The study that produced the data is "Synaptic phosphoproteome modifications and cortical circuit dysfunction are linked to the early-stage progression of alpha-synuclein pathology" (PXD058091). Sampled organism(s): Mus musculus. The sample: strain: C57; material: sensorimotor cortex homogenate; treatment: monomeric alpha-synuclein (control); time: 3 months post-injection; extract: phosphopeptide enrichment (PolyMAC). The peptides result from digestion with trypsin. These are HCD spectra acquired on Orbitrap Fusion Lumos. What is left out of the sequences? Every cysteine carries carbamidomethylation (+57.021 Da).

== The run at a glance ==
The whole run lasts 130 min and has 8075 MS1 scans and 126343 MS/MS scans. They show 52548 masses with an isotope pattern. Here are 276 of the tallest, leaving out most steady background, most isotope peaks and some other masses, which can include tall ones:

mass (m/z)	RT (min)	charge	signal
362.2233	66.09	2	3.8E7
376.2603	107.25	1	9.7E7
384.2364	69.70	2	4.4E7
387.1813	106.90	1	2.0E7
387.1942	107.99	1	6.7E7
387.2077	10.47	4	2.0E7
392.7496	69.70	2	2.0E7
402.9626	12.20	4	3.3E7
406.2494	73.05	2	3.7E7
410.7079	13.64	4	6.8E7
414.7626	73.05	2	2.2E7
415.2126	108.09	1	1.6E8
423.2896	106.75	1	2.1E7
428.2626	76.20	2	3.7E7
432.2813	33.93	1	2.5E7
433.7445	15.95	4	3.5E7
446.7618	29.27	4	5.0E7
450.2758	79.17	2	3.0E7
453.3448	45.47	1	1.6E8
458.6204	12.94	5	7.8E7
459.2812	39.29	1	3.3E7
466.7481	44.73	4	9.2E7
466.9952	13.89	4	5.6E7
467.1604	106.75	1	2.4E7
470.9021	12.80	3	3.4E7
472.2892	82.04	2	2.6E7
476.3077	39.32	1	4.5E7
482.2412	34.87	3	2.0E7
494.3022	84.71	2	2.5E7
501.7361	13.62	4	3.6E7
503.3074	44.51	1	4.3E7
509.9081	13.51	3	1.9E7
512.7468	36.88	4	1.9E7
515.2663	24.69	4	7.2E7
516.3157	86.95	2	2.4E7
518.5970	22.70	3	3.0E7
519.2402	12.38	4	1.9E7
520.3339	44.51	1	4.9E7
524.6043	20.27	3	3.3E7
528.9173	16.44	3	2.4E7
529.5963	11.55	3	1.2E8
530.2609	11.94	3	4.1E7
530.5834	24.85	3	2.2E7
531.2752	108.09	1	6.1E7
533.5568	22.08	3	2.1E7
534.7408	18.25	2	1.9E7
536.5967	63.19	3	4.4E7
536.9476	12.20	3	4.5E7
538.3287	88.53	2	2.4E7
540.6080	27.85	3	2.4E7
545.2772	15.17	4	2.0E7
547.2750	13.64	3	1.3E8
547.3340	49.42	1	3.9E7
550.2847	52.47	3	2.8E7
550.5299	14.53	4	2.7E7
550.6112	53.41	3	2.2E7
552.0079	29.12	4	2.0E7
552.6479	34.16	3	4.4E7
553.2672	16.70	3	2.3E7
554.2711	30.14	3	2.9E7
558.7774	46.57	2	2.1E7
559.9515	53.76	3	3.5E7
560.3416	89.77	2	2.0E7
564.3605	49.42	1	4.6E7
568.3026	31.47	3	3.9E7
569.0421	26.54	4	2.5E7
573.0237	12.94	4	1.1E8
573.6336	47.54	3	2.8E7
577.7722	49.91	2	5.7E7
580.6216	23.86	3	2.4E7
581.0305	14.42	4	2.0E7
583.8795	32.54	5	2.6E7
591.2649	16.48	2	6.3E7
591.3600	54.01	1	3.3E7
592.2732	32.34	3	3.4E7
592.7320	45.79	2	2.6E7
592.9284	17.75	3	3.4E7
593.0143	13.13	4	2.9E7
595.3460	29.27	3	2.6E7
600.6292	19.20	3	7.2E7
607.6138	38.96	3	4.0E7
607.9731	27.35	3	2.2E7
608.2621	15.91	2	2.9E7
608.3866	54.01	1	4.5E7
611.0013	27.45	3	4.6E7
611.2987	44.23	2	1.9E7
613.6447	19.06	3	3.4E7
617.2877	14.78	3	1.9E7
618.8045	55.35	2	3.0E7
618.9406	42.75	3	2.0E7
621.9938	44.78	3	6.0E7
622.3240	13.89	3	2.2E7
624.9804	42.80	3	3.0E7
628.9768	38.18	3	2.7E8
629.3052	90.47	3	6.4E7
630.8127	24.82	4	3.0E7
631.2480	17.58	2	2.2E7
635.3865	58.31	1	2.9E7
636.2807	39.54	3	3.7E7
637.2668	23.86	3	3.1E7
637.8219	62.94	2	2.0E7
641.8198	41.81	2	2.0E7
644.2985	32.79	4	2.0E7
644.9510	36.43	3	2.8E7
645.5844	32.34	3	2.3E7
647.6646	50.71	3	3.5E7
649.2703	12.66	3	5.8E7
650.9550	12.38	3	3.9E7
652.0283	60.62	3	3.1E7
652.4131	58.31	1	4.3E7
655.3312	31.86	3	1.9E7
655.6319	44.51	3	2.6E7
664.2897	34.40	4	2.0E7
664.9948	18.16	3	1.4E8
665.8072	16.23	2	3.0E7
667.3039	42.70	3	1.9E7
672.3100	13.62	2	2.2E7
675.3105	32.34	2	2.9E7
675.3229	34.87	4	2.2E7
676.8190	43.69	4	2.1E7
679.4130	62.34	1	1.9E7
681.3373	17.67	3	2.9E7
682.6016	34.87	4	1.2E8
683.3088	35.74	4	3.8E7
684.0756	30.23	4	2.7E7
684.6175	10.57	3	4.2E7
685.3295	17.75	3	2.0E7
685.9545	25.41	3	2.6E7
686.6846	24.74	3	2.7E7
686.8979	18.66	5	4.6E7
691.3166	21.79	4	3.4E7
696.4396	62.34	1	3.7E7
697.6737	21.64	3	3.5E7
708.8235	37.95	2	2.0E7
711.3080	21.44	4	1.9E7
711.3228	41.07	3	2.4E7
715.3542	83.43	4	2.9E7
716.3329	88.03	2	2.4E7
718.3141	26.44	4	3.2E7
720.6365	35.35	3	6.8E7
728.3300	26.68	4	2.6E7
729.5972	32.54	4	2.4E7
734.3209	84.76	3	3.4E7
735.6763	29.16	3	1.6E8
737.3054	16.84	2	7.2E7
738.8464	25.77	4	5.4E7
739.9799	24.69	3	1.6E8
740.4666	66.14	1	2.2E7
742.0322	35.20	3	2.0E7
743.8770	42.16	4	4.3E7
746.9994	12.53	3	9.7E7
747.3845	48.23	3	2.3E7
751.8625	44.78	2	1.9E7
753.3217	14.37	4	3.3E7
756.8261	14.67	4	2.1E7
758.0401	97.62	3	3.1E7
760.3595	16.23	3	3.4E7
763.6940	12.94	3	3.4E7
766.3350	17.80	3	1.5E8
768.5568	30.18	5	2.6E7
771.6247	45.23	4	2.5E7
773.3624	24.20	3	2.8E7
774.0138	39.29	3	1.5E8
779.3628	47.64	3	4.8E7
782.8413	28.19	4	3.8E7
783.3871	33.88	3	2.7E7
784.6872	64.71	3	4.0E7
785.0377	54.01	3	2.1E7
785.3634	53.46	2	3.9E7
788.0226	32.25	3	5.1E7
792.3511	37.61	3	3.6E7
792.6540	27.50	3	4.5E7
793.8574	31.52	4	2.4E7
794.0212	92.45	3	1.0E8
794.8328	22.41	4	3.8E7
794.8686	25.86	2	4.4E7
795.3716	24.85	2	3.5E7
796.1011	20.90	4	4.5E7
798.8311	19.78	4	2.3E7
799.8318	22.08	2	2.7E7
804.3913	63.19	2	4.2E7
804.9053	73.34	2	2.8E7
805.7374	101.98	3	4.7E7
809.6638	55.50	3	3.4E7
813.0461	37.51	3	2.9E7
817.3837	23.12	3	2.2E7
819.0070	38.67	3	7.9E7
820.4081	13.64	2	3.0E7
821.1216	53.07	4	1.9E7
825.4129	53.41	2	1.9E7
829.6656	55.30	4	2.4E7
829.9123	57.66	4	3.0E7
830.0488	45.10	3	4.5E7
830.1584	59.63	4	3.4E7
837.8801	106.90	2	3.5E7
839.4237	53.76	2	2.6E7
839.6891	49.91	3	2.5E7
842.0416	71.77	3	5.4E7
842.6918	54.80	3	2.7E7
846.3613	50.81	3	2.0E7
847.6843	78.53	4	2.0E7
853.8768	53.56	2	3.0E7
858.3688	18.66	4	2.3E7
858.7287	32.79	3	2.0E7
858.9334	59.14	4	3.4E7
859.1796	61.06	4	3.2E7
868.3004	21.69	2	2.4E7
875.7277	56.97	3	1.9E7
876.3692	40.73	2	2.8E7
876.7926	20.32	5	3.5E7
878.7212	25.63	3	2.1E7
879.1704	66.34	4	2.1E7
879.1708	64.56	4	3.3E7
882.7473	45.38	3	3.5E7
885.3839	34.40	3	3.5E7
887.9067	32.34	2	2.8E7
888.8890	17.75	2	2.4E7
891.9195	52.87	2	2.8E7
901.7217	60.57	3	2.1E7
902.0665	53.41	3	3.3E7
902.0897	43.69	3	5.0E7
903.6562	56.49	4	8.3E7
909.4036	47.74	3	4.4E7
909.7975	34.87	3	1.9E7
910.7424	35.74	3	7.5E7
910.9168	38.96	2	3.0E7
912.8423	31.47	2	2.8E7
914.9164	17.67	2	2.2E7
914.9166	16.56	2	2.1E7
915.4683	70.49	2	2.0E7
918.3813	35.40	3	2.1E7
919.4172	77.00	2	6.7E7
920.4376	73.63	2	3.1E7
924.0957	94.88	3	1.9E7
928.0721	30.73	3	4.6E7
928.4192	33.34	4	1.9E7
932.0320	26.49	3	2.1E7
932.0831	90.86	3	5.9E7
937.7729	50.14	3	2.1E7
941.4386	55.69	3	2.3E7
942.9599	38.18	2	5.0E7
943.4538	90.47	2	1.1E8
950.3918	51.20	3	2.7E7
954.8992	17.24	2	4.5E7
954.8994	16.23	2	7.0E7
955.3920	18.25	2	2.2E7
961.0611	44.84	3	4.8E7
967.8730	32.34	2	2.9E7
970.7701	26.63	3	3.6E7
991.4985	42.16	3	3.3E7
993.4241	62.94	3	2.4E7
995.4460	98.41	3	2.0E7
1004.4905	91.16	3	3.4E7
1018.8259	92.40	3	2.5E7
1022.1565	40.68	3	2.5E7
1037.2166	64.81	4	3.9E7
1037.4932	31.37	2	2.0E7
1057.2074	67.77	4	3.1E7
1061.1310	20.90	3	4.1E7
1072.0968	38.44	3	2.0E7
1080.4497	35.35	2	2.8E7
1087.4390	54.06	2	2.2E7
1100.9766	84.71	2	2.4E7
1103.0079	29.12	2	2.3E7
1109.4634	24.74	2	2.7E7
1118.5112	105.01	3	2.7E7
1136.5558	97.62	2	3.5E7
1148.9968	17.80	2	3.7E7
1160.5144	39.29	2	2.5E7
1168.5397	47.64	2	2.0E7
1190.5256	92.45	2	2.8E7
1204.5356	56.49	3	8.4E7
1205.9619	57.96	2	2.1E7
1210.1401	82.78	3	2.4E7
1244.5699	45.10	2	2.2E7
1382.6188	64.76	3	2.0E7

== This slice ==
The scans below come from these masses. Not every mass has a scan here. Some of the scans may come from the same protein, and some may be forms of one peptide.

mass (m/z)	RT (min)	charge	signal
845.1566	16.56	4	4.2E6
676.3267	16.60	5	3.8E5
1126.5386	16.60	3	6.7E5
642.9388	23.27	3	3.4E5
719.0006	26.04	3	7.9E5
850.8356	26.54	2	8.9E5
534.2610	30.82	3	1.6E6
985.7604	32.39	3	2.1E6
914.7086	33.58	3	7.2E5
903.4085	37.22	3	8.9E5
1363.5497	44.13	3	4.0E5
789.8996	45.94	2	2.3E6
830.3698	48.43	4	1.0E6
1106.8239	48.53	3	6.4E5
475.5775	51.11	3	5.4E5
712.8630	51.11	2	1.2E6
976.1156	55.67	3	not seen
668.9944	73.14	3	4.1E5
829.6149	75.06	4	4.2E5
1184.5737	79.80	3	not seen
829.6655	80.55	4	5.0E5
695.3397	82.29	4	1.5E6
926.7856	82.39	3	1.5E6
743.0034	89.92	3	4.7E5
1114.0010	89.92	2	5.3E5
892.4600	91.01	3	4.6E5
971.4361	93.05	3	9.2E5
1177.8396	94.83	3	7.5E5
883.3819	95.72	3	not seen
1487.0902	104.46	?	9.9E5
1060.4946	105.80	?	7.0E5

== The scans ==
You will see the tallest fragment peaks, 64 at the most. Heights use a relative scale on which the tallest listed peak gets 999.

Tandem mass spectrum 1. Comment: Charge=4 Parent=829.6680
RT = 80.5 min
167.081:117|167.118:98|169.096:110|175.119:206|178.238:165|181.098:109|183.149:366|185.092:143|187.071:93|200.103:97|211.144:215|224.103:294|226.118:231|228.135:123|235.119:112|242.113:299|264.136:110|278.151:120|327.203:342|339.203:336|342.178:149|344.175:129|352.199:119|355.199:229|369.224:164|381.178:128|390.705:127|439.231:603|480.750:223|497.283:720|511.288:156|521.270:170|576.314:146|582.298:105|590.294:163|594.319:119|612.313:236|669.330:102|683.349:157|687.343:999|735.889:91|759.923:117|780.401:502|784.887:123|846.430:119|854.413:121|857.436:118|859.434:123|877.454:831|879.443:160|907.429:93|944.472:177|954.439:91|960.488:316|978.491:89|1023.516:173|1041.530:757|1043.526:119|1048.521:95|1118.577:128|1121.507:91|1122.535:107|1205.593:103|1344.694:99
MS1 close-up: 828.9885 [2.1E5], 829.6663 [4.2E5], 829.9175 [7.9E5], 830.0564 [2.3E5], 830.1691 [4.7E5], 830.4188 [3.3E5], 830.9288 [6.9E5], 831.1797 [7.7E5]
Best hit: LNNLS[Phospho]PASHLASSSPPPGLPSGLPSGLPSGSPSR (prob. 45%); LNNLSPASHLASSS[Phospho]PPPGLPSGLPSGLPSGSPSR (prob. 20%); LNNLSPASHLAS[Phospho]SSPPPGLPSGLPSGLPSGSPSR (prob. 10%); LNNLSPAS[Phospho]HLASSSPPPGLPSGLPSGLPSGSPSR (prob. 5%)
Too few site-determining ions to place the modification firmly.
Protein: SRC kinase signaling inhibitor 1 (Srcin1, Q9QWI6), if the peptide is right
Assigned peaks for the first candidate: {"y1+": 175.119, "internal-PSG-H2O": 224.103, "b2+": 228.135, "internal-PSG": 242.113, "b3+": 342.178, "y7++": 344.175, "internal-GLPS": 355.199, "y11++": 521.270, "y6+": 590.294, "b12-H3PO4++": 594.319, "y7-H2O+": 669.330, "y7+": 687.343, "y9+": 857.436, "y10+": 944.472, "b20-H3PO4++": 960.488, "y11-H2O+": 1023.516, "y11+": 1041.530}

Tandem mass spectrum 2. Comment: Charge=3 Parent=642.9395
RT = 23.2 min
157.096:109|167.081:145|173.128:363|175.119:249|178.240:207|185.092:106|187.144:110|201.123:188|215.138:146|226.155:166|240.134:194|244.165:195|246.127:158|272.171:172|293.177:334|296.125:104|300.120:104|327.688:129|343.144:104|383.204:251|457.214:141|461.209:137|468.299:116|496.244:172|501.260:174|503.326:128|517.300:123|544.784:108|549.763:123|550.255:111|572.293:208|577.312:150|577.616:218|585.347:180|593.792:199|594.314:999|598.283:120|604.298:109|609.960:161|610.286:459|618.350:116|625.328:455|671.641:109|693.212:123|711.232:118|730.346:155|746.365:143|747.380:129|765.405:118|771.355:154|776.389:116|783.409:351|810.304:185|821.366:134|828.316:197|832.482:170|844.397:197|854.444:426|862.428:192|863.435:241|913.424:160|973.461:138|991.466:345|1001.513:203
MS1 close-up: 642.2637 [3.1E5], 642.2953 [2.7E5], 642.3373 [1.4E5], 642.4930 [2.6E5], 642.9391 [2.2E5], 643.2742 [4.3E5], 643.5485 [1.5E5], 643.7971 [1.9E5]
Best hit: KDSGS[Phospho]SSVFAES[Phospho]PGGKAR (prob. 55%); KDSGSS[Phospho]SVFAES[Phospho]PGGKAR (prob. 20%); KDS[Phospho]GSSSVFAES[Phospho]PGGKAR (prob. 10%)
Too few site-determining ions to place the modification firmly.
Protein: SRC kinase signaling inhibitor 1 (Srcin1, Q9QWI6)
Assigned peaks for the first candidate: {"y1+": 175.119, "y6++": 293.177, "y7-H3PO4++": 327.688, "y10-H3PO4++": 501.260, "y10++": 550.255, "y6+": 585.347, "y12-H3PO4++": 594.314, "b7-H2O+": 711.232, "y8-H3PO4+": 783.409, "b8-H2O+": 810.304, "b8+": 828.316, "y9-H3PO4+": 854.444, "y10-H3PO4+": 1001.513}

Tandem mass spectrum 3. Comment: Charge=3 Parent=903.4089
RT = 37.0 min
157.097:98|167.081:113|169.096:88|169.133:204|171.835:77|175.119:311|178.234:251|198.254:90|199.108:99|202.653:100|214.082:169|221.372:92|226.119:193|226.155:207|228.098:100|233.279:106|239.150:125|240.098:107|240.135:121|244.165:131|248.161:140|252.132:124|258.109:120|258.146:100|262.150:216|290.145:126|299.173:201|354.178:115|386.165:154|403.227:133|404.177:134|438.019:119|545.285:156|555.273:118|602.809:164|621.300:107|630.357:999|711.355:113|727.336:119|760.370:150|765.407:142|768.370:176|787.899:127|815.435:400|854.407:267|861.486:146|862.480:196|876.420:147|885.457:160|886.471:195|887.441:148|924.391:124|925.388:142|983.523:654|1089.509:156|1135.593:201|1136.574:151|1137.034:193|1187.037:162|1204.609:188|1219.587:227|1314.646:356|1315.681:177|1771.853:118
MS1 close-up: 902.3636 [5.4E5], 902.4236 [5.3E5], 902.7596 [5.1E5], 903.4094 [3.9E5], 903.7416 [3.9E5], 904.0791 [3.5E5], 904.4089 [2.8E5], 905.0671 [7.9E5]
Best hit: SSGATPVSGPPPPSAS[Phospho]ST[Phospho]PAGQPTAVSR (prob. 20%); SSGATPVSGPPPPSASS[Phospho]T[Phospho]PAGQPTAVSR (prob. 15%); SSGATPVSGPPPPSAS[Phospho]S[Phospho]TPAGQPTAVSR (prob. 10%); SSGATPVSGPPPPS[Phospho]ASST[Phospho]PAGQPTAVSR (prob. 10%)
Too few site-determining ions to place the modification firmly.
Protein: SRC kinase signaling inhibitor 1 (Srcin1, Q9QWI6), if the peptide is right
Assigned peaks for the first candidate: {"y1+": 175.119, "b3-H2O+": 214.082, "internal-PAG": 226.119, "internal-AVS-H2O": 240.135, "internal-GPP": 252.132, "internal-AVS": 258.146, "y2+": 262.150, "internal-PAGQ": 354.178, "b5-H2O+": 386.165, "b5+": 404.177, "y6+": 630.357, "y8+": 815.435, "y9+": 886.471, "y18-H2O++": 925.388, "y10+": 983.523, "b14+": 1219.587}

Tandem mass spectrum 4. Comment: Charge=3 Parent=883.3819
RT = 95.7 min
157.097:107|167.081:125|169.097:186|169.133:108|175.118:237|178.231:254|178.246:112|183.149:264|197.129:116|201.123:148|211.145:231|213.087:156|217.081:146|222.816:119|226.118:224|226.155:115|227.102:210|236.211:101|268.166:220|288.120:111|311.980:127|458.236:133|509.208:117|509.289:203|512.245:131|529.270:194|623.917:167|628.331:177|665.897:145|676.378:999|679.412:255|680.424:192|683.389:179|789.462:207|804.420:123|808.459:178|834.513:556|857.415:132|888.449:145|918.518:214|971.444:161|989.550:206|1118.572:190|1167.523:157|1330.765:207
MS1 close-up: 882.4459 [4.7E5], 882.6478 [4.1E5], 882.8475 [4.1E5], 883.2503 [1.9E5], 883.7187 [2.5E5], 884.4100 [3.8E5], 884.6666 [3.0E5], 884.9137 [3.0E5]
Best hit: LSYAS[Phospho]AESLETMS[Phospho]EAELPLGFSR (prob. 15%); LSYAS[Phospho]AESLET[Phospho]MSEAELPLGFSR (prob. 15%); LSYASAES[Phospho]LETMS[Phospho]EAELPLGFSR (prob. 10%); LSYASAESLET[Phospho]MS[Phospho]EAELPLGFSR (prob. 10%)
Too few site-determining ions to place the modification firmly.
Protein: SRC kinase signaling inhibitor 1 (Srcin1, Q9QWI6), if the peptide is right
Assigned peaks for the first candidate: {"y1+": 175.118, "b2+": 201.123, "internal-PLG": 268.166, "internal-AES": 288.120, "y6+": 676.378, "y7+": 789.462, "y8+": 918.518, "y9+": 989.550, "y10+": 1118.572}

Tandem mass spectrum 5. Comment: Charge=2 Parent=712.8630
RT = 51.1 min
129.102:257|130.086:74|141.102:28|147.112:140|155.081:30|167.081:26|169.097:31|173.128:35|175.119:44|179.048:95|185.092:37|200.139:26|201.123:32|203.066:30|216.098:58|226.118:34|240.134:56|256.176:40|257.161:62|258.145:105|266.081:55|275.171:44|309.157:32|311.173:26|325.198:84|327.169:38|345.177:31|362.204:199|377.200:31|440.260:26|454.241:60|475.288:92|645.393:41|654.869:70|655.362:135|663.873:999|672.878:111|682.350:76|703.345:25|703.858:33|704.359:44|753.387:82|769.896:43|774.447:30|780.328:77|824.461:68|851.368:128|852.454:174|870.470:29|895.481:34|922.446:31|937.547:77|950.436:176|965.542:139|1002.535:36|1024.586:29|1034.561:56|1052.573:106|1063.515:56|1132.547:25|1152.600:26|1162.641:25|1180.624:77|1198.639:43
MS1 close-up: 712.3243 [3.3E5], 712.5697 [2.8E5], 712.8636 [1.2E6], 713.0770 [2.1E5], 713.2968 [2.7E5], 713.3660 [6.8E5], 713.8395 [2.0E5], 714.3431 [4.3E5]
Best hit: RVS[Phospho]EVEAVLSQK (prob. 99%)
Protein: Citron Rho-interacting kinase (Cit, P49025)
Assigned peaks: {"y1-H2O+": 129.102, "y1-NH3+": 130.086, "y1+": 147.112, "internal-LS-CO": 173.128, "internal-LS": 201.123, "internal-SQ": 216.098, "b2+": 256.176, "y2-H2O+": 257.161, "y2-NH3+": 258.145, "y2+": 275.171, "b3-H3PO4+": 325.198, "y3-NH3+": 345.177, "y3+": 362.204, "b7-H3PO4++": 377.200, "b4-H3PO4+": 454.241, "y4+": 475.288, "y6+": 645.393, "parent-H3PO4++": 663.873, "b6-H3PO4+": 682.350, "parent-H2O++": 703.858, "parent-H2O++ M+1": 704.359, "b7-H3PO4+": 753.387, "b6+": 780.328, "b7+": 851.368, "b8-H3PO4+": 852.454, "b8+": 950.436, "b9-H3PO4+": 965.542, "y9+": 1002.535, "b10-H3PO4+": 1052.573, "b9+": 1063.515, "b10-H2O+": 1132.547, "b11-H3PO4+": 1180.624}

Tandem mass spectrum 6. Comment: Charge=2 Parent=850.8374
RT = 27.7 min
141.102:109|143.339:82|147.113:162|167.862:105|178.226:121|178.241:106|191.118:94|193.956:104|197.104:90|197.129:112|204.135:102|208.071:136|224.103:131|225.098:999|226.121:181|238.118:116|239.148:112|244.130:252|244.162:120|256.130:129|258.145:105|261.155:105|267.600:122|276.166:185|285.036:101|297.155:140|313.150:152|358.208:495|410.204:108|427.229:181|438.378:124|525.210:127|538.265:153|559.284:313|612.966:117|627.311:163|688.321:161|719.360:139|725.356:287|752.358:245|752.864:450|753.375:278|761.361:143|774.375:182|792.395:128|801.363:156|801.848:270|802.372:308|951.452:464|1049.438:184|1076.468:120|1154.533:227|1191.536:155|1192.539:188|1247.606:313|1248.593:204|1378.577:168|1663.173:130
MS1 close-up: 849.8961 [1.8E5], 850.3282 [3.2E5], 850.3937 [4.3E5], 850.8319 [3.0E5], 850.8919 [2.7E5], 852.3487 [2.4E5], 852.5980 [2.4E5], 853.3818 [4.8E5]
Best hit: KDS[Phospho]GSSSVFAES[Phospho]PGGK via the M+1 peak (prob. 45%); KDSGSSS[Phospho]VFAES[Phospho]PGGK via the M+1 peak (prob. 20%); KDSGSS[Phospho]SVFAES[Phospho]PGGK via the M+1 peak (prob. 15%); KDSGS[Phospho]SSVFAES[Phospho]PGGK via the M+1 peak (prob. 15%)
Too few site-determining ions to place the modification firmly.
Protein: SRC kinase signaling inhibitor 1 (Srcin1, Q9QWI6)
Assigned peaks for the first candidate: {"y1+": 147.113, "y2+": 204.135, "b2-H2O+": 226.121, "b2+": 244.130, "y3+": 261.155, "b3-H3PO4+": 313.150, "y4+": 358.208, "y5-H3PO4+": 427.229, "y5+": 525.210, "y7-H3PO4+": 627.311, "y8-H3PO4+": 774.375}

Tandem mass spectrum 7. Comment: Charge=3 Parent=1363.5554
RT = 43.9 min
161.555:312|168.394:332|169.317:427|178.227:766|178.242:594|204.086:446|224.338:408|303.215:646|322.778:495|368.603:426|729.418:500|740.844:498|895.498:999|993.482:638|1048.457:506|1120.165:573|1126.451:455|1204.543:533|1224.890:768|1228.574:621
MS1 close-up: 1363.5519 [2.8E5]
Best hit: no reliable match

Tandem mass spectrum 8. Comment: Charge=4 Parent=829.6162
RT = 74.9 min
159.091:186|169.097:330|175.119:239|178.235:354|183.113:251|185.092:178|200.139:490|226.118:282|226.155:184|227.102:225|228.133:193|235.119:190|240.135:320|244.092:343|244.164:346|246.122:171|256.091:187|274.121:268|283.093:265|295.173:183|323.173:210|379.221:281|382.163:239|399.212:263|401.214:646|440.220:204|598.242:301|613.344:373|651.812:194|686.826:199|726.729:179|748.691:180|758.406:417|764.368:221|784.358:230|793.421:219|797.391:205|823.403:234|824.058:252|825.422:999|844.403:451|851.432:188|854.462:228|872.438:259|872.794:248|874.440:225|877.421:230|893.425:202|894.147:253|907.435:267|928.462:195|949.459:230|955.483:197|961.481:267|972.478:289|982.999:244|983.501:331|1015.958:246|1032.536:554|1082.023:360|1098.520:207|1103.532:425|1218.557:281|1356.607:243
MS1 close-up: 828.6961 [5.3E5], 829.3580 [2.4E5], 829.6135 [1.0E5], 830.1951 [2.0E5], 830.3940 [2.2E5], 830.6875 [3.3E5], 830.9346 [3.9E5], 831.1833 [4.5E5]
Best hit: AS[Phospho]DPHLGTLSPEDSELETHDMFPDTIHSR via the M+1 peak (prob. 50%); ASDPHLGTLS[Phospho]PEDSELETHDMFPDTIHSR via the M+1 peak (prob. 20%); ASDPHLGT[Phospho]LSPEDSELETHDMFPDTIHSR via the M+1 peak (prob. 10%); ASDPHLGTLSPEDSELET[Phospho]HDMFPDTIHSR via the M+1 peak (prob. 5%)
Too few site-determining ions to place the modification firmly.
Protein: Mitogen-activated protein kinase kinase kinase kinase 2 (Map4k2, Q61161)
Assigned peaks for the first candidate: {"y1+": 175.119, "b3-H3PO4+": 256.091, "y3+": 399.212, "y5+": 613.344, "y13-H2O++": 784.358, "y7+": 825.422, "b9-H3PO4+": 874.440, "b10-H3PO4+": 961.481, "y9+": 1103.532, "y10+": 1218.557}

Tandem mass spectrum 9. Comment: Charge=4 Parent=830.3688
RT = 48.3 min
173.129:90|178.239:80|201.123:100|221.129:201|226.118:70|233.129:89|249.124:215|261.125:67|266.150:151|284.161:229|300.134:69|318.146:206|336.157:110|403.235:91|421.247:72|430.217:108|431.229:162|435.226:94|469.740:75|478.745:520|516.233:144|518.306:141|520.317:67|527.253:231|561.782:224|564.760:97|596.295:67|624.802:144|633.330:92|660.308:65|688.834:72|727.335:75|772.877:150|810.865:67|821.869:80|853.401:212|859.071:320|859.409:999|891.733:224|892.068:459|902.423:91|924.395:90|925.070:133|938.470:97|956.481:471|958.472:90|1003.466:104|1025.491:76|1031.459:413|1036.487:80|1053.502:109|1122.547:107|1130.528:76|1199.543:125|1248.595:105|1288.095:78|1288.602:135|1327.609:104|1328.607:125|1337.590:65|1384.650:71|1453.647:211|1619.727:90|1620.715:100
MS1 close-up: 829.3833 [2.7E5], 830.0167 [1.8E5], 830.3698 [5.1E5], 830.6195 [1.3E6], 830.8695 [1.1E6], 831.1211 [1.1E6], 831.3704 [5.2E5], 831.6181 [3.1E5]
Best hit: LSTFVPYQDRGGQEPAGAGS[Phospho]PS[Phospho]PPEDRNTK (prob. 85%)
Protein: Protocadherin 1 (Pcdh1, F7BJK1)
Assigned peaks: {"a2+": 173.129, "b2+": 201.123, "internal-PAG": 226.118, "b3-H2O+": 284.161, "internal-STF-H2O": 318.146, "internal-STF": 336.157, "y7++": 430.217, "b4-H2O+": 431.229, "internal-STFV": 435.226, "y8-H2O++": 469.740, "y8++": 478.745, "y4+": 518.306, "y10-H3PO4++": 561.782, "y5+": 633.330, "internal-PYQDR": 660.308, "y16-H3PO4++": 821.869, "y25+++": 924.395, "y8-H2O+": 938.470, "y8+": 956.481, "y9-H3PO4+": 1025.491, "y10-H3PO4+": 1122.547}

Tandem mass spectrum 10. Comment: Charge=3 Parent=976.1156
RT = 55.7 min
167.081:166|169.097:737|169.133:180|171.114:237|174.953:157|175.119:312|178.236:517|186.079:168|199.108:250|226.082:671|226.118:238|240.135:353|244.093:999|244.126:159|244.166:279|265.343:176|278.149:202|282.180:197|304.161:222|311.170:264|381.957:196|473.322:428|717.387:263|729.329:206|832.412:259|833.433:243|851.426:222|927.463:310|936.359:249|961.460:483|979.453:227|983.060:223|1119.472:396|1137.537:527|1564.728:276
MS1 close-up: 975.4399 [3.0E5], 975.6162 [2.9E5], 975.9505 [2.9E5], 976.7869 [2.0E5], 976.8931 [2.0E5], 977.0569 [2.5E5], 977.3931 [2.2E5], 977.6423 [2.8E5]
Best hit: ENIPTPALES[Phospho]TESSNTTIEDEDVKAR (prob. 30%); ENIPTPALEST[Phospho]ESSNTTIEDEDVKAR (prob. 10%); ENIPTPALESTES[Phospho]SNTTIEDEDVKAR (prob. 10%); ENIPTPALESTESS[Phospho]NTTIEDEDVKAR (prob. 10%)
Too few site-determining ions to place the modification firmly.
Protein: Calcium/calmodulin-dependent protein kinase II, delta (Camk2d, F6RWZ9), if the peptide is right
Assigned peaks for the first candidate: {"y1+": 175.119, "b2-H2O+": 226.082, "b2+": 244.093, "internal-PAL": 282.180, "y4+": 473.322, "y6+": 717.387, "y7+": 832.412, "y8+": 961.460, "y21-H3PO4++": 1137.537, "y14+": 1564.728}

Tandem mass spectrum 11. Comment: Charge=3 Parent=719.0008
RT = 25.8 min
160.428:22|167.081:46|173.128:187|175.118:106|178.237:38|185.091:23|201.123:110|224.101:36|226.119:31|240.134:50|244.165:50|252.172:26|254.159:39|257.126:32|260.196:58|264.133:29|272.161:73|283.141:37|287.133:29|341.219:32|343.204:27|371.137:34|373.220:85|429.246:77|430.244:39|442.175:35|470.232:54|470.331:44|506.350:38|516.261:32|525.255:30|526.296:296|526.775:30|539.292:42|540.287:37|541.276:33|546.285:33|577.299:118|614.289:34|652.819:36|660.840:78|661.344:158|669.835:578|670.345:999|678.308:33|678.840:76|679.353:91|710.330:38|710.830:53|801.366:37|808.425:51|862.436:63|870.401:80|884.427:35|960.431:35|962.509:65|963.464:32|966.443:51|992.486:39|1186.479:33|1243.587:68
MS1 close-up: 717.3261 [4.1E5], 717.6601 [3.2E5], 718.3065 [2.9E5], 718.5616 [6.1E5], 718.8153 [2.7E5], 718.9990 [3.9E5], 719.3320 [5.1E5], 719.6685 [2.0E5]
Best hit: SLAASGAQQPDS[Phospho]PGGPQPPGQK (prob. 85%)
Protein: Intracellular hyaluronan-binding protein 4 (Habp4, Q9JKS5)
Assigned peaks: {"a2+": 173.128, "b2+": 201.123, "a3+": 244.165, "internal-GAQ": 257.126, "b3+": 272.161, "internal-GPQ": 283.141, "internal-AASG": 287.133, "b4+": 343.204, "y4+": 429.246, "y11-H3PO4++": 516.261, "y5+": 526.296, "b7-H2O+": 540.287, "y8+": 808.425, "y10+": 962.509, "y13-H3PO4+": 1243.587}

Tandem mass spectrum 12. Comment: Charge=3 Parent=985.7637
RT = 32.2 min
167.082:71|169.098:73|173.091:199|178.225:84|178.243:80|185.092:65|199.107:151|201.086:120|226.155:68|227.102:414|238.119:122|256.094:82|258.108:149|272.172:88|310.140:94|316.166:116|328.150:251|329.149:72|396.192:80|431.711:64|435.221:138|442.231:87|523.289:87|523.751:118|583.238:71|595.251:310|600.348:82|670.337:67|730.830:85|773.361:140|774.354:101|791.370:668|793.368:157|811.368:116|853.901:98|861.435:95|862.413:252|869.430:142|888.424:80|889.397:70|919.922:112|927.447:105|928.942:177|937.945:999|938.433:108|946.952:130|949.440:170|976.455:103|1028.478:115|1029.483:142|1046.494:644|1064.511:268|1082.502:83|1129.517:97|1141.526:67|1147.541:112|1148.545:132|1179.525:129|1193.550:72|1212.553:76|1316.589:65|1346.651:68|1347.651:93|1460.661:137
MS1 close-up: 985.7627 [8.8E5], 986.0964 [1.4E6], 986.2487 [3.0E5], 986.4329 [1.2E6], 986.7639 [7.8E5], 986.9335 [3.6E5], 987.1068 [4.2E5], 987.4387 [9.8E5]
Best hit: GSEPET[Phospho]PSEKVEGSNGAATPSAPVCGSGSK via the M+1 peak (prob. 40%); GSEPETPSEKVEGS[Phospho]NGAATPSAPVCGSGSK via the M+1 peak (prob. 30%); GSEPETPS[Phospho]EKVEGSNGAATPSAPVCGSGSK via the M+1 peak (prob. 10%)
Too few site-determining ions to place the modification firmly.
Protein: SRC kinase signaling inhibitor 1 (Srcin1, Q9QWI6), if the peptide is right
Assigned peaks for the first candidate: {"b3-H2O+": 256.094, "y8++": 396.192, "y9++": 431.711, "y5+": 435.221, "internal-PSEK": 442.231, "y11++": 523.751, "b6-H3PO4+": 583.238, "y6+": 595.251, "internal-PSEKVE": 670.337, "y16++": 730.830, "y8-H2O+": 773.361, "y17++": 774.354, "y8+": 791.370, "y9+": 862.413, "y10+": 949.440, "y11-H2O+": 1028.478, "y11-NH3+": 1029.483, "y11+": 1046.494, "y12-H2O+": 1129.517, "y12+": 1147.541, "y12+ M+1": 1148.545, "y15+": 1346.651, "y15+ M+1": 1347.651, "y16+": 1460.661}

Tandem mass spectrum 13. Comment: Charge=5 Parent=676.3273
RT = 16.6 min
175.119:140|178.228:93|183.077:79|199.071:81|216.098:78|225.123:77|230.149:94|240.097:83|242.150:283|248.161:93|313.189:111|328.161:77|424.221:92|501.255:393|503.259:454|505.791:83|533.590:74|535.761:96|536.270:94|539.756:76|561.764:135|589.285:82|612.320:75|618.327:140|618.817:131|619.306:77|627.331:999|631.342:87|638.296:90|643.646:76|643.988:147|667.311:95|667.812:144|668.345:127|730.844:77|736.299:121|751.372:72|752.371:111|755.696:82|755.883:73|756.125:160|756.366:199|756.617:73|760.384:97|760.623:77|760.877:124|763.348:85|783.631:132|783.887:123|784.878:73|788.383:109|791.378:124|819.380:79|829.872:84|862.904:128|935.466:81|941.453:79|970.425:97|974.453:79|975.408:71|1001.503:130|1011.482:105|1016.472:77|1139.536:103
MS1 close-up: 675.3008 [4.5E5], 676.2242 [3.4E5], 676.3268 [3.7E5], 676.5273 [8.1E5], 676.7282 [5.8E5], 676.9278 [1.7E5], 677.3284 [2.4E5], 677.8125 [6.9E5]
Best hit: IQAQQQATKPSKEVSGPNETSS[Phospho]PGSEKPSGSR (prob. 65%); IQAQQQATKPSKEVS[Phospho]GPNETSSPGSEKPSGSR (prob. 10%); IQAQQQATKPSKEVSGPNETS[Phospho]SPGSEKPSGSR (prob. 5%); IQAQQQATKPSKEVSGPNET[Phospho]SSPGSEKPSGSR (prob. 5%)
Too few site-determining ions to place the modification firmly.
Protein: SRC kinase signaling inhibitor 1 (Srcin1, Q9QWI6)
Assigned peaks for the first candidate: {"y1+": 175.119, "b2-NH3+": 225.123, "b2+": 242.150, "b3+": 313.189, "internal-QAQ": 328.161, "y8++": 424.221, "y10++": 501.255, "y5+": 503.259, "y11-H3PO4++": 535.761, "y6+": 631.342, "b7-NH3+": 751.372, "y7+": 760.384, "y19++": 970.425, "y10+": 1001.503}

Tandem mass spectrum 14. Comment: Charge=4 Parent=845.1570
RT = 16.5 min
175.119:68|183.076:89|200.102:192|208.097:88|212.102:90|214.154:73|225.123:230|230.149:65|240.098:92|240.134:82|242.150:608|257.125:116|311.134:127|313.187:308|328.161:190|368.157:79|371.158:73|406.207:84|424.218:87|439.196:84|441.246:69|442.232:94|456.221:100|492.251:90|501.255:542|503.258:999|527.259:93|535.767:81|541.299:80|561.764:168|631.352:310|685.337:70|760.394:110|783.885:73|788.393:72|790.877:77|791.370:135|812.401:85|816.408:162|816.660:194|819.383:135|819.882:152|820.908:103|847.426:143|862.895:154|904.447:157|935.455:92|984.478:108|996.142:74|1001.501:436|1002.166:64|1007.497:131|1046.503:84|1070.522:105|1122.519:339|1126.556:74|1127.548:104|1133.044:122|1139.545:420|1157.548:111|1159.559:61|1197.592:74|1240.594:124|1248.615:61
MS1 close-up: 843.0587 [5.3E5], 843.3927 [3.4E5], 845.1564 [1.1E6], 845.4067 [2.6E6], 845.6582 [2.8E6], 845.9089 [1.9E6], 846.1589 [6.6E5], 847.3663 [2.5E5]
Best hit: IQAQQQATKPSKEVSGPNETSS[Phospho]PGSEKPSGSR (prob. 85%)
Protein: SRC kinase signaling inhibitor 1 (Srcin1, Q9QWI6)
Assigned peaks: {"y1+": 175.119, "internal-QA": 200.102, "internal-PN": 212.102, "a2+": 214.154, "b2-NH3+": 225.123, "internal-TK": 230.149, "b2+": 242.150, "internal-QQ": 257.125, "b3+": 313.187, "internal-QAQ": 328.161, "internal-PGSE": 371.158, "y4+": 406.207, "y8++": 424.218, "b4+": 441.246, "internal-PSKE": 442.232, "internal-QAQQ": 456.221, "y10-H2O++": 492.251, "y10++": 501.255, "y5+": 503.258, "y11-H3PO4++": 535.767, "internal-PSKEV": 541.299, "y6+": 631.352, "y7+": 760.394, "y8+": 847.426, "y9+": 904.447, "y10-NH3+": 984.478, "y10+": 1001.501, "y11-H3PO4+": 1070.522, "y12-H3PO4+": 1157.548}

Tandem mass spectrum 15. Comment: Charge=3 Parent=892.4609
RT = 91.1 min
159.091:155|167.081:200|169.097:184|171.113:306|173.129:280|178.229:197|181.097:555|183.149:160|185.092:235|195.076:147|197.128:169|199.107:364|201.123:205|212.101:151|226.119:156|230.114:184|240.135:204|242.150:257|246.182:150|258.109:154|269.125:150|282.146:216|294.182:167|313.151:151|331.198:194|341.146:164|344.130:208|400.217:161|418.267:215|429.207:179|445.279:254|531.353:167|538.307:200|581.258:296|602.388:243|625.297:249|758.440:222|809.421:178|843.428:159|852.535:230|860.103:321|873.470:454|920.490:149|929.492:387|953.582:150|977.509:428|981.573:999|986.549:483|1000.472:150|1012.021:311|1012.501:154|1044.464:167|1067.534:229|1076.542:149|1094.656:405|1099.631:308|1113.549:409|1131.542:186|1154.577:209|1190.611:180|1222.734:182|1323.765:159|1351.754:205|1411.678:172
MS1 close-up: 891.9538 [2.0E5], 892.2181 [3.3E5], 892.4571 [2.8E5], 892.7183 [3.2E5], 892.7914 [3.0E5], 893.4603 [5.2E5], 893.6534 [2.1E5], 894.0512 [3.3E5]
Best hit: SLTIRPALELQELDS[Phospho]PDDAIGTIK (prob. 99%)
Protein: Mitogen-activated protein kinase kinase kinase kinase 2 (Map4k2, Q61161)
Assigned peaks: {"a2+": 173.129, "b2+": 201.123, "internal-AIG": 242.150, "y4+": 418.267, "y5+": 531.353, "y6+": 602.388, "b8+": 852.535, "b16-H3PO4++": 873.470, "y9+": 929.492, "a9+": 953.582, "b9+": 981.573, "b10+": 1094.656, "y11-H3PO4+": 1113.549, "b11+": 1222.734, "a12+": 1323.765, "b12+": 1351.754}

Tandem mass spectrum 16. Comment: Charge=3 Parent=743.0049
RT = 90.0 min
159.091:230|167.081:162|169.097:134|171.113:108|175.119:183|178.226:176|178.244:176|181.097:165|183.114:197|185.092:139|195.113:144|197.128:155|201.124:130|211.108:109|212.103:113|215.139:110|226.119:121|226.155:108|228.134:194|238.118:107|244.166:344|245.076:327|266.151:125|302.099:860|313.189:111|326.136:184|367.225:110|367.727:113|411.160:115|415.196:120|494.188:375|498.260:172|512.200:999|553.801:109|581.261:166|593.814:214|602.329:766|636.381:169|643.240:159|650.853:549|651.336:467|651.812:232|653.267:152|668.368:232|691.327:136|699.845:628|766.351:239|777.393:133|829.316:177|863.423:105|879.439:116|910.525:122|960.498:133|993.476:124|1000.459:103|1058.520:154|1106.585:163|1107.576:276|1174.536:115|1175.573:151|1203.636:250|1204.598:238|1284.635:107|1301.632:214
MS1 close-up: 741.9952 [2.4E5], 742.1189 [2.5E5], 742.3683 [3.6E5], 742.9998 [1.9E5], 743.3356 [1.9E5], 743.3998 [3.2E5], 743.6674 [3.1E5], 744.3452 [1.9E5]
Best hit: [Gln->pyro-Glu]-QVDEGMWPPPNNLLNQS[Phospho]PK (prob. 99%)
Protein: SRC kinase signaling inhibitor 1 (Srcin1, Q9QWI6)
Assigned peaks: {"Imm-W": 159.091, "a2+": 183.114, "internal-PP": 195.113, "b2+": 211.108, "internal-PN": 212.103, "y2-H2O+": 226.155, "internal-NL": 228.134, "y2+": 244.166, "internal-DE": 245.076, "internal-DEG": 302.099, "y3-H3PO4+": 313.189, "b3+": 326.136, "y3+": 411.160, "b5-H2O+": 494.188, "b5+": 512.200, "y10-H3PO4++": 553.801, "y11-H3PO4++": 602.329, "b6+": 643.240, "y12-H3PO4++": 650.853, "y5+": 653.267, "y6-H3PO4+": 668.368, "y12-NH3++": 691.327, "y12++": 699.845, "y6+": 766.351, "b7+": 829.316, "y7+": 879.439, "y8+": 993.476, "y10-H3PO4+": 1106.585, "y11-H3PO4+": 1203.636, "y11+": 1301.632}

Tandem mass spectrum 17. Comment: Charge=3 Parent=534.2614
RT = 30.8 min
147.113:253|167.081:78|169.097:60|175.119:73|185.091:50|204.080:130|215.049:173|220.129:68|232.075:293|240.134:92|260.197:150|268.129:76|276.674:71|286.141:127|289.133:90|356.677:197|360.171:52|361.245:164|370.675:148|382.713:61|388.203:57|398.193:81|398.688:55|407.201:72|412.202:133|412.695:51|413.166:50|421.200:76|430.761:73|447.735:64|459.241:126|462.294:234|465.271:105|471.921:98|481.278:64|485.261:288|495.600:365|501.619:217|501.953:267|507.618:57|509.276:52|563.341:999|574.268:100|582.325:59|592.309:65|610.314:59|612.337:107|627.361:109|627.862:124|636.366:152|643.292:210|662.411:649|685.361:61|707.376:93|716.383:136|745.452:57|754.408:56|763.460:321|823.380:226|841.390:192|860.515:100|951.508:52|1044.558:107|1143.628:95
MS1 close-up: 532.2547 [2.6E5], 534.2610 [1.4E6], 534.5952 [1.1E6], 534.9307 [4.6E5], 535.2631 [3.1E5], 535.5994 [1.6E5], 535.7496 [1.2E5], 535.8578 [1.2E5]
Best hit: ACKVDS[Phospho]PTVTTTLK (prob. 99%)
Protein: Kinesin light chain 1 (Klc1, O88447)
Assigned peaks: {"y1+": 147.113, "a2+": 204.080, "b2+": 232.075, "y2+": 260.197, "internal-CK": 289.133, "b3+": 360.171, "y3+": 361.245, "b7-H3PO4++": 370.675, "internal-CKV": 388.203, "b8-H3PO4++": 421.200, "y8++": 430.761, "b4+": 459.241, "y4+": 462.294, "y9-H3PO4++": 465.271, "y5+": 563.341, "b5+": 574.268, "y12-H3PO4++": 636.366, "b6-H3PO4+": 643.292, "y6+": 662.411, "y12++": 685.361, "y13-H3PO4++": 716.383, "y7-H2O+": 745.452, "y7+": 763.460, "b8-H3PO4+": 841.390, "y8+": 860.515, "y10-H3PO4+": 1044.558, "y11-H3PO4+": 1143.628}

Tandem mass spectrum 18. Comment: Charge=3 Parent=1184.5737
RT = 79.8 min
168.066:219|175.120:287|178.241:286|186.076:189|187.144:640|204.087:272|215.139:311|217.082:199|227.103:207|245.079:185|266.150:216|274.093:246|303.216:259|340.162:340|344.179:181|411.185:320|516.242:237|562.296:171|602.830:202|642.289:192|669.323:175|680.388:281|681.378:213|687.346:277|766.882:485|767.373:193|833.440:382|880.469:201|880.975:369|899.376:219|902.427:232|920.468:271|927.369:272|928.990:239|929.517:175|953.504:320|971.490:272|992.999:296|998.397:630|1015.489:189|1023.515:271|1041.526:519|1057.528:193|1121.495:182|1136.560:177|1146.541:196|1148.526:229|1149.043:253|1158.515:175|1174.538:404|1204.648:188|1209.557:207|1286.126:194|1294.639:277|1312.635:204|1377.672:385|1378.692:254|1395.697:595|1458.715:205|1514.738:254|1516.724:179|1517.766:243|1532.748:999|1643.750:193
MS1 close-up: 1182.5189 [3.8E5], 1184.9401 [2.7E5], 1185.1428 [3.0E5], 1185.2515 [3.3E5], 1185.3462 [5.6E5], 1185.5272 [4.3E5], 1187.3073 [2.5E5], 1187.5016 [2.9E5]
Best hit: RLNNLS[Phospho]PASHLASSS[Phospho]PPPGLPSGLPSGLPSGSPSR (prob. 20%); RLNNLS[Phospho]PAS[Phospho]HLASSSPPPGLPSGLPSGLPSGSPSR (prob. 15%); RLNNLS[Phospho]PASHLAS[Phospho]SSPPPGLPSGLPSGLPSGSPSR (prob. 10%); RLNNLS[Phospho]PASHLASS[Phospho]SPPPGLPSGLPSGLPSGSPSR (prob. 5%)
Too few site-determining ions to place the modification firmly.
Protein: SRC kinase signaling inhibitor 1 (Srcin1, Q9QWI6), if the peptide is right
Assigned peaks for the first candidate: {"y1+": 175.120, "y7++": 344.179, "y7-H2O+": 669.323, "b6-H3PO4+": 680.388, "y7+": 687.346, "y19++": 880.469, "y19++ M+1": 880.975, "y20-NH3++": 920.468, "y20++": 928.990, "b9-H2O+": 1015.489, "y11-H2O+": 1023.515, "y11+": 1041.526, "y27-H2O++": 1294.639, "y15-NH3+": 1378.692, "y15+": 1395.697, "b30-NH3++": 1516.724}

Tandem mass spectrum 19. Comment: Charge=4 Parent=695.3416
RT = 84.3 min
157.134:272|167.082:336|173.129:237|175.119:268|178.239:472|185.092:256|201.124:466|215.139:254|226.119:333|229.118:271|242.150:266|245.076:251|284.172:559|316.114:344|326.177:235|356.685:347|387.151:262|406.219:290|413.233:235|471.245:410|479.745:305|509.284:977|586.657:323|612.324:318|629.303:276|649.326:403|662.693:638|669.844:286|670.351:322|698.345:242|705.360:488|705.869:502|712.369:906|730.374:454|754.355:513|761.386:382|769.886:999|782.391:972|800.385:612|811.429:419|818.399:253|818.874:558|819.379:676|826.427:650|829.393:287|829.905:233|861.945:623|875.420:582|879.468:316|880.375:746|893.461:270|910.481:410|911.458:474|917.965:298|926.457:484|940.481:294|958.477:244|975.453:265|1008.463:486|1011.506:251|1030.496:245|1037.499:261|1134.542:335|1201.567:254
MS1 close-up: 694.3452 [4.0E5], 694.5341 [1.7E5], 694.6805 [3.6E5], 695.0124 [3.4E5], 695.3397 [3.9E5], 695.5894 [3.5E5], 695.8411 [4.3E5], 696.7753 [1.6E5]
Best hit: QTLQSATVEAIEADEAIKGFS[Phospho]PQHK (prob. 98%)
Protein: Protein phosphatase 3 catalytic subunit alpha (Ppp3ca, P63328)
Assigned peaks: {"internal-TV-CO": 173.129, "internal-TV": 201.124, "internal-TL": 215.139, "internal-PQ": 226.119, "internal-VE": 229.118, "internal-LQ": 242.150, "internal-DE": 245.076, "y2+": 284.172, "internal-EAD": 316.114, "b3-NH3+": 326.177, "internal-ADEA": 387.151, "y4+": 509.284, "y11-H3PO4++": 612.324, "y12-H3PO4++": 669.844, "y12-H3PO4++ M+1": 670.351, "y13-H3PO4++": 705.360, "y13-H3PO4++ M+1": 705.869, "b7-H2O+": 712.369, "b7+": 730.374, "y13++": 754.355, "y14-H3PO4++": 769.886, "y7-H3PO4+": 782.391, "b8-H2O+": 811.429, "y14++": 818.874, "y14++ M+1": 819.379, "y15-H3PO4++": 826.427, "y16-H3PO4++": 861.945, "y15++": 875.420, "y7+": 880.375, "y8-H3PO4+": 910.481, "y17-H3PO4++": 926.457, "b9-H2O+": 940.481, "b9+": 958.477, "y17++": 975.453, "y8+": 1008.463, "b10-H2O+": 1011.506}

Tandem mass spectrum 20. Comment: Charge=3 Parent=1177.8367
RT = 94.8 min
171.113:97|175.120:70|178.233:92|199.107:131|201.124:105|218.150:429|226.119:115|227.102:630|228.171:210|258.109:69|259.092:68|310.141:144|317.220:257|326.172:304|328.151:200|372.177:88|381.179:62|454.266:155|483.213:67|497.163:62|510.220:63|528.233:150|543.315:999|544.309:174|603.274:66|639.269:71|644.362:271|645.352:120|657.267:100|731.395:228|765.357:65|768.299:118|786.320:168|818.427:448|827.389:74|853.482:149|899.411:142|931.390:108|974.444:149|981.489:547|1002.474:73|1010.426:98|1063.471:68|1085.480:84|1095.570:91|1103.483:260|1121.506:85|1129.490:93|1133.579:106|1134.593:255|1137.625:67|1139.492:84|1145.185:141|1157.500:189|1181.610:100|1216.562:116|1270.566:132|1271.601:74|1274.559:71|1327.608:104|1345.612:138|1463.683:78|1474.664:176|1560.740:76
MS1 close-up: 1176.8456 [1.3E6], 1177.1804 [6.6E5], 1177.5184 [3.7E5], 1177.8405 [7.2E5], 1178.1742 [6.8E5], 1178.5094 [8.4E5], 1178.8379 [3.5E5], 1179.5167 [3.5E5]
Best hit: IGFPETAEEELEEIAS[Phospho]ENS[Phospho]DSIYSSTPEVKA (prob. 75%); IGFPETAEEELEEIASENS[Phospho]DS[Phospho]IYSSTPEVKA (prob. 10%); IGFPETAEEELEEIAS[Phospho]ENSDS[Phospho]IYSSTPEVKA (prob. 5%)
Too few site-determining ions to place the modification firmly.
Protein: Serine-threonine kinase receptor-associated protein (Strap, Q9Z1Z2)
Assigned peaks for the first candidate: {"b2+": 171.113, "internal-TP": 199.107, "y2-NH3+": 201.124, "y2+": 218.150, "internal-PE": 227.102, "internal-VK": 228.171, "internal-EE": 259.092, "internal-PET-H2O": 310.141, "y3+": 317.220, "internal-PEV": 326.172, "internal-PET": 328.151, "internal-EEL": 372.177, "internal-PEVK": 454.266, "internal-PETAE": 528.233, "y5+": 543.315, "y6+": 644.362, "y7+": 731.395, "y8+": 818.427, "b8-H2O+": 827.389, "b9+": 974.444, "y9+": 981.489, "b10-H2O+": 1085.480, "b10+": 1103.483, "parent-H3PO4+++": 1145.185, "y11+": 1181.610, "b11+": 1216.562, "b12-H2O+": 1327.608, "b12+": 1345.612, "b13+": 1474.664}

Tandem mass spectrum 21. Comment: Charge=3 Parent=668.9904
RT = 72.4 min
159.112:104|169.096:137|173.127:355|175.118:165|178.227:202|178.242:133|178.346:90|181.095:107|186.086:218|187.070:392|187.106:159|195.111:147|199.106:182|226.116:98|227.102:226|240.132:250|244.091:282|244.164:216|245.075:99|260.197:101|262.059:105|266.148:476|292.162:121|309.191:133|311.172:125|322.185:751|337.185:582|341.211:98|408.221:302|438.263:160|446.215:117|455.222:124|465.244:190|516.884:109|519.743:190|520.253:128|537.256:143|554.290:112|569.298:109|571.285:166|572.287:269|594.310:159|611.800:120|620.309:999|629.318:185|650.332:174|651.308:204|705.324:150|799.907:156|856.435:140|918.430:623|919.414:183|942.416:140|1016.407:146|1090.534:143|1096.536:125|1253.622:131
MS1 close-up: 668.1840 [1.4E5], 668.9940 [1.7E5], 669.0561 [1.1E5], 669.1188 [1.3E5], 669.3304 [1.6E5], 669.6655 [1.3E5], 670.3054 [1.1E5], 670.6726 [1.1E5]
Best hit: no reliable match

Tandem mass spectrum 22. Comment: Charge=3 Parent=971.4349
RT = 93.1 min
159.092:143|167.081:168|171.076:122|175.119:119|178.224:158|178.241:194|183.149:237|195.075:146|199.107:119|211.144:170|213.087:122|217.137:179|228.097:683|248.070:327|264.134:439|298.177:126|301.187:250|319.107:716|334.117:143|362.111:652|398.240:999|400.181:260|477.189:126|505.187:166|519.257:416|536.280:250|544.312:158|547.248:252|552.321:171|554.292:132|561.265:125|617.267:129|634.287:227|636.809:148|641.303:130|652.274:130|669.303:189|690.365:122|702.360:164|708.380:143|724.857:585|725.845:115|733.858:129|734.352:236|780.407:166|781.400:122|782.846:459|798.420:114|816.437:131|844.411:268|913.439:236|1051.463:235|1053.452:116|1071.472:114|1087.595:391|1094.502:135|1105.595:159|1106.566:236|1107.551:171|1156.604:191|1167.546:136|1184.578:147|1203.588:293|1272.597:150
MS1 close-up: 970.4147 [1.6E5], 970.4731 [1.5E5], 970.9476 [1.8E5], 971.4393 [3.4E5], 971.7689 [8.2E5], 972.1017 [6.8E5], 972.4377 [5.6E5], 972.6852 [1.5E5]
Best hit: SCAWPTSNFSPLPPS[Phospho]PPIMISS[Phospho]PPGK (prob. 45%); SCAWPTSNFSPLPPS[Phospho]PPIMIS[Phospho]SPPGK (prob. 40%)
Too few site-determining ions to place the modification firmly.
Protein: Protein enabled homolog (Enah, Q03173)
Assigned peaks for the first candidate: {"Imm-W": 159.092, "b2+": 248.070, "internal-SPL": 298.177, "y3+": 301.187, "b3+": 319.107, "internal-PPS[Phospho]": 362.111, "y4+": 398.240, "internal-PTSN": 400.181, "a4+": 477.189, "b4+": 505.187, "internal-PTSNF": 547.248, "internal-PPIMI": 552.321, "y6-H3PO4+": 554.292, "internal-PTSNFS": 634.287, "y12-H3PO4++": 636.809, "y6+": 652.274, "internal-PLPPS[Phospho]P": 669.303, "y14-H3PO4++": 733.858, "y14++": 782.846, "y8-H3PO4+": 798.420, "y11+": 1203.588, "y12-H3PO4+": 1272.597}

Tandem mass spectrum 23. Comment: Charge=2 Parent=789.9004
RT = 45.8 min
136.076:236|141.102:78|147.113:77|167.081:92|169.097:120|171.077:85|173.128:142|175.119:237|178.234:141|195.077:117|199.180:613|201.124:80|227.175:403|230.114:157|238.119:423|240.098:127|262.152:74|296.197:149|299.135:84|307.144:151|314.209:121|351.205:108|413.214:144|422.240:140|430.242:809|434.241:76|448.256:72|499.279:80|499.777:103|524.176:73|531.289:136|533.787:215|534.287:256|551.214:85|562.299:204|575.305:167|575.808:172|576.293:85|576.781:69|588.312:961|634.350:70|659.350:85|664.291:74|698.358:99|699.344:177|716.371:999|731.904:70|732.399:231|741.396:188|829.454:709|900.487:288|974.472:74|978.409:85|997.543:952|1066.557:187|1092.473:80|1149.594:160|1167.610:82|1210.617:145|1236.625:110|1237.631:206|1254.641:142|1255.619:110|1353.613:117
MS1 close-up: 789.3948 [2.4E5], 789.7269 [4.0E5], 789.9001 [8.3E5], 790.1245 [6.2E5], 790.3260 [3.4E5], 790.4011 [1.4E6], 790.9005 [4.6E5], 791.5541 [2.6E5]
Best hit: LLSTS[Phospho]PALQGTPASR (prob. 99%)
Protein: Neurochondrin (Ncdn, Q9Z0E0)
Assigned peaks: {"internal-PA-CO": 141.102, "internal-PA": 169.097, "internal-LS-CO": 173.128, "y1+": 175.119, "a2+": 199.180, "internal-LS": 201.124, "b2+": 227.175, "y2+": 262.152, "b3-H2O+": 296.197, "b3+": 314.209, "y4-NH3+": 413.214, "y4+": 430.242, "y10++": 499.279, "y5+": 531.289, "y11-H3PO4++": 533.787, "y11-H3PO4++ M+1": 534.287, "y6+": 588.312, "y7-H2O+": 698.358, "y7-NH3+": 699.344, "y7+": 716.371, "y8+": 829.454, "y9+": 900.487, "b9-NH3+": 974.472, "y10+": 997.543, "y11-H3PO4+": 1066.557, "y12-H3PO4+": 1167.610, "y13-H3PO4+": 1254.641}

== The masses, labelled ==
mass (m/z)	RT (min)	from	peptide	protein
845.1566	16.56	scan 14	IQAQQQATKPSKEVSGPNETSS[Phospho]PGSEKPSGSR	Srcin1
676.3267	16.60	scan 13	IQAQQQATKPSKEVSGPNETSS[Phospho]PGSEKPSGSR (site uncertain)	Srcin1
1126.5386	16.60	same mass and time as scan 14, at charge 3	IQAQQQATKPSKEVSGPNETSS[Phospho]PGSEKPSGSR	Srcin1
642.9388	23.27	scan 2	KDSGS[Phospho]SSVFAES[Phospho]PGGKAR (site uncertain)	Srcin1
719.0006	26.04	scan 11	SLAASGAQQPDS[Phospho]PGGPQPPGQK	Habp4
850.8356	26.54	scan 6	KDS[Phospho]GSSSVFAES[Phospho]PGGK via the M+1 peak (site uncertain)	Srcin1
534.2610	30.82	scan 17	ACKVDS[Phospho]PTVTTTLK	Klc1
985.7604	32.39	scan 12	GSEPET[Phospho]PSEKVEGSNGAATPSAPVCGSGSK via the M+1 peak (only a guess)	Srcin1, if the peptide is right
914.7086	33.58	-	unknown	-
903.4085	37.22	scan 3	SSGATPVSGPPPPSAS[Phospho]ST[Phospho]PAGQPTAVSR (only a guess)	Srcin1, if the peptide is right
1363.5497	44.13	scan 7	unknown	-
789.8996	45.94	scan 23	LLSTS[Phospho]PALQGTPASR	Ncdn
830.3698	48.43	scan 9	LSTFVPYQDRGGQEPAGAGS[Phospho]PS[Phospho]PPEDRNTK	Pcdh1
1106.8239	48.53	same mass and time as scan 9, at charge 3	LSTFVPYQDRGGQEPAGAGS[Phospho]PS[Phospho]PPEDRNTK	Pcdh1
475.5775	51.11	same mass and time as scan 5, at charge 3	RVS[Phospho]EVEAVLSQK	Cit
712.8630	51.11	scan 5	RVS[Phospho]EVEAVLSQK	Cit
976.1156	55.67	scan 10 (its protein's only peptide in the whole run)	ENIPTPALES[Phospho]TESSNTTIEDEDVKAR (only a guess)	Camk2d, if the peptide is right (rests on one peptide)
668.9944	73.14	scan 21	unknown	-
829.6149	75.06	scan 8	AS[Phospho]DPHLGTLSPEDSELETHDMFPDTIHSR via the M+1 peak (site uncertain)	Map4k2
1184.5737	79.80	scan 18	RLNNLS[Phospho]PASHLASSS[Phospho]PPPGLPSGLPSGLPSGSPSR (only a guess)	Srcin1, if the peptide is right
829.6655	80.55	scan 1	LNNLS[Phospho]PASHLASSSPPPGLPSGLPSGLPSGSPSR (only a guess)	Srcin1, if the peptide is right
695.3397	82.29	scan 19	QTLQSATVEAIEADEAIKGFS[Phospho]PQHK	Ppp3ca
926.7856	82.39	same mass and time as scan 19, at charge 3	QTLQSATVEAIEADEAIKGFS[Phospho]PQHK	Ppp3ca
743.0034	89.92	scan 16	[Gln->pyro-Glu]-QVDEGMWPPPNNLLNQS[Phospho]PK	Srcin1
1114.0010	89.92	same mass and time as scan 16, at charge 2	[Gln->pyro-Glu]-QVDEGMWPPPNNLLNQS[Phospho]PK	Srcin1
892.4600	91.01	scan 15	SLTIRPALELQELDS[Phospho]PDDAIGTIK	Map4k2
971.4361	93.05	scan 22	SCAWPTSNFSPLPPS[Phospho]PPIMISS[Phospho]PPGK (site uncertain)	Enah
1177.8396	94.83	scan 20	IGFPETAEEELEEIAS[Phospho]ENS[Phospho]DSIYSSTPEVKA (site uncertain)	Strap
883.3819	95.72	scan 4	LSYAS[Phospho]AESLETMS[Phospho]EAELPLGFSR (only a guess)	Srcin1, if the peptide is right
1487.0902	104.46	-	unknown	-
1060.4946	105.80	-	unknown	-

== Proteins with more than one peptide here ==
- Scans 2, 6, 13, 14 and 16: 4 peptides of SRC kinase signaling inhibitor 1 (Srcin1, Q9QWI6). These scans cover residues 577-594, 895-913 and 1201-1232 of its 1250 residues. Scans 1, 3, 4, 12 and 18 may belong here too.
- Scans 8 and 15: 2 peptides of Mitogen-activated protein kinase kinase kinase kinase 2 (Map4k2, Q61161). These scans cover residues 289-317 and 380-403 of its 821 residues.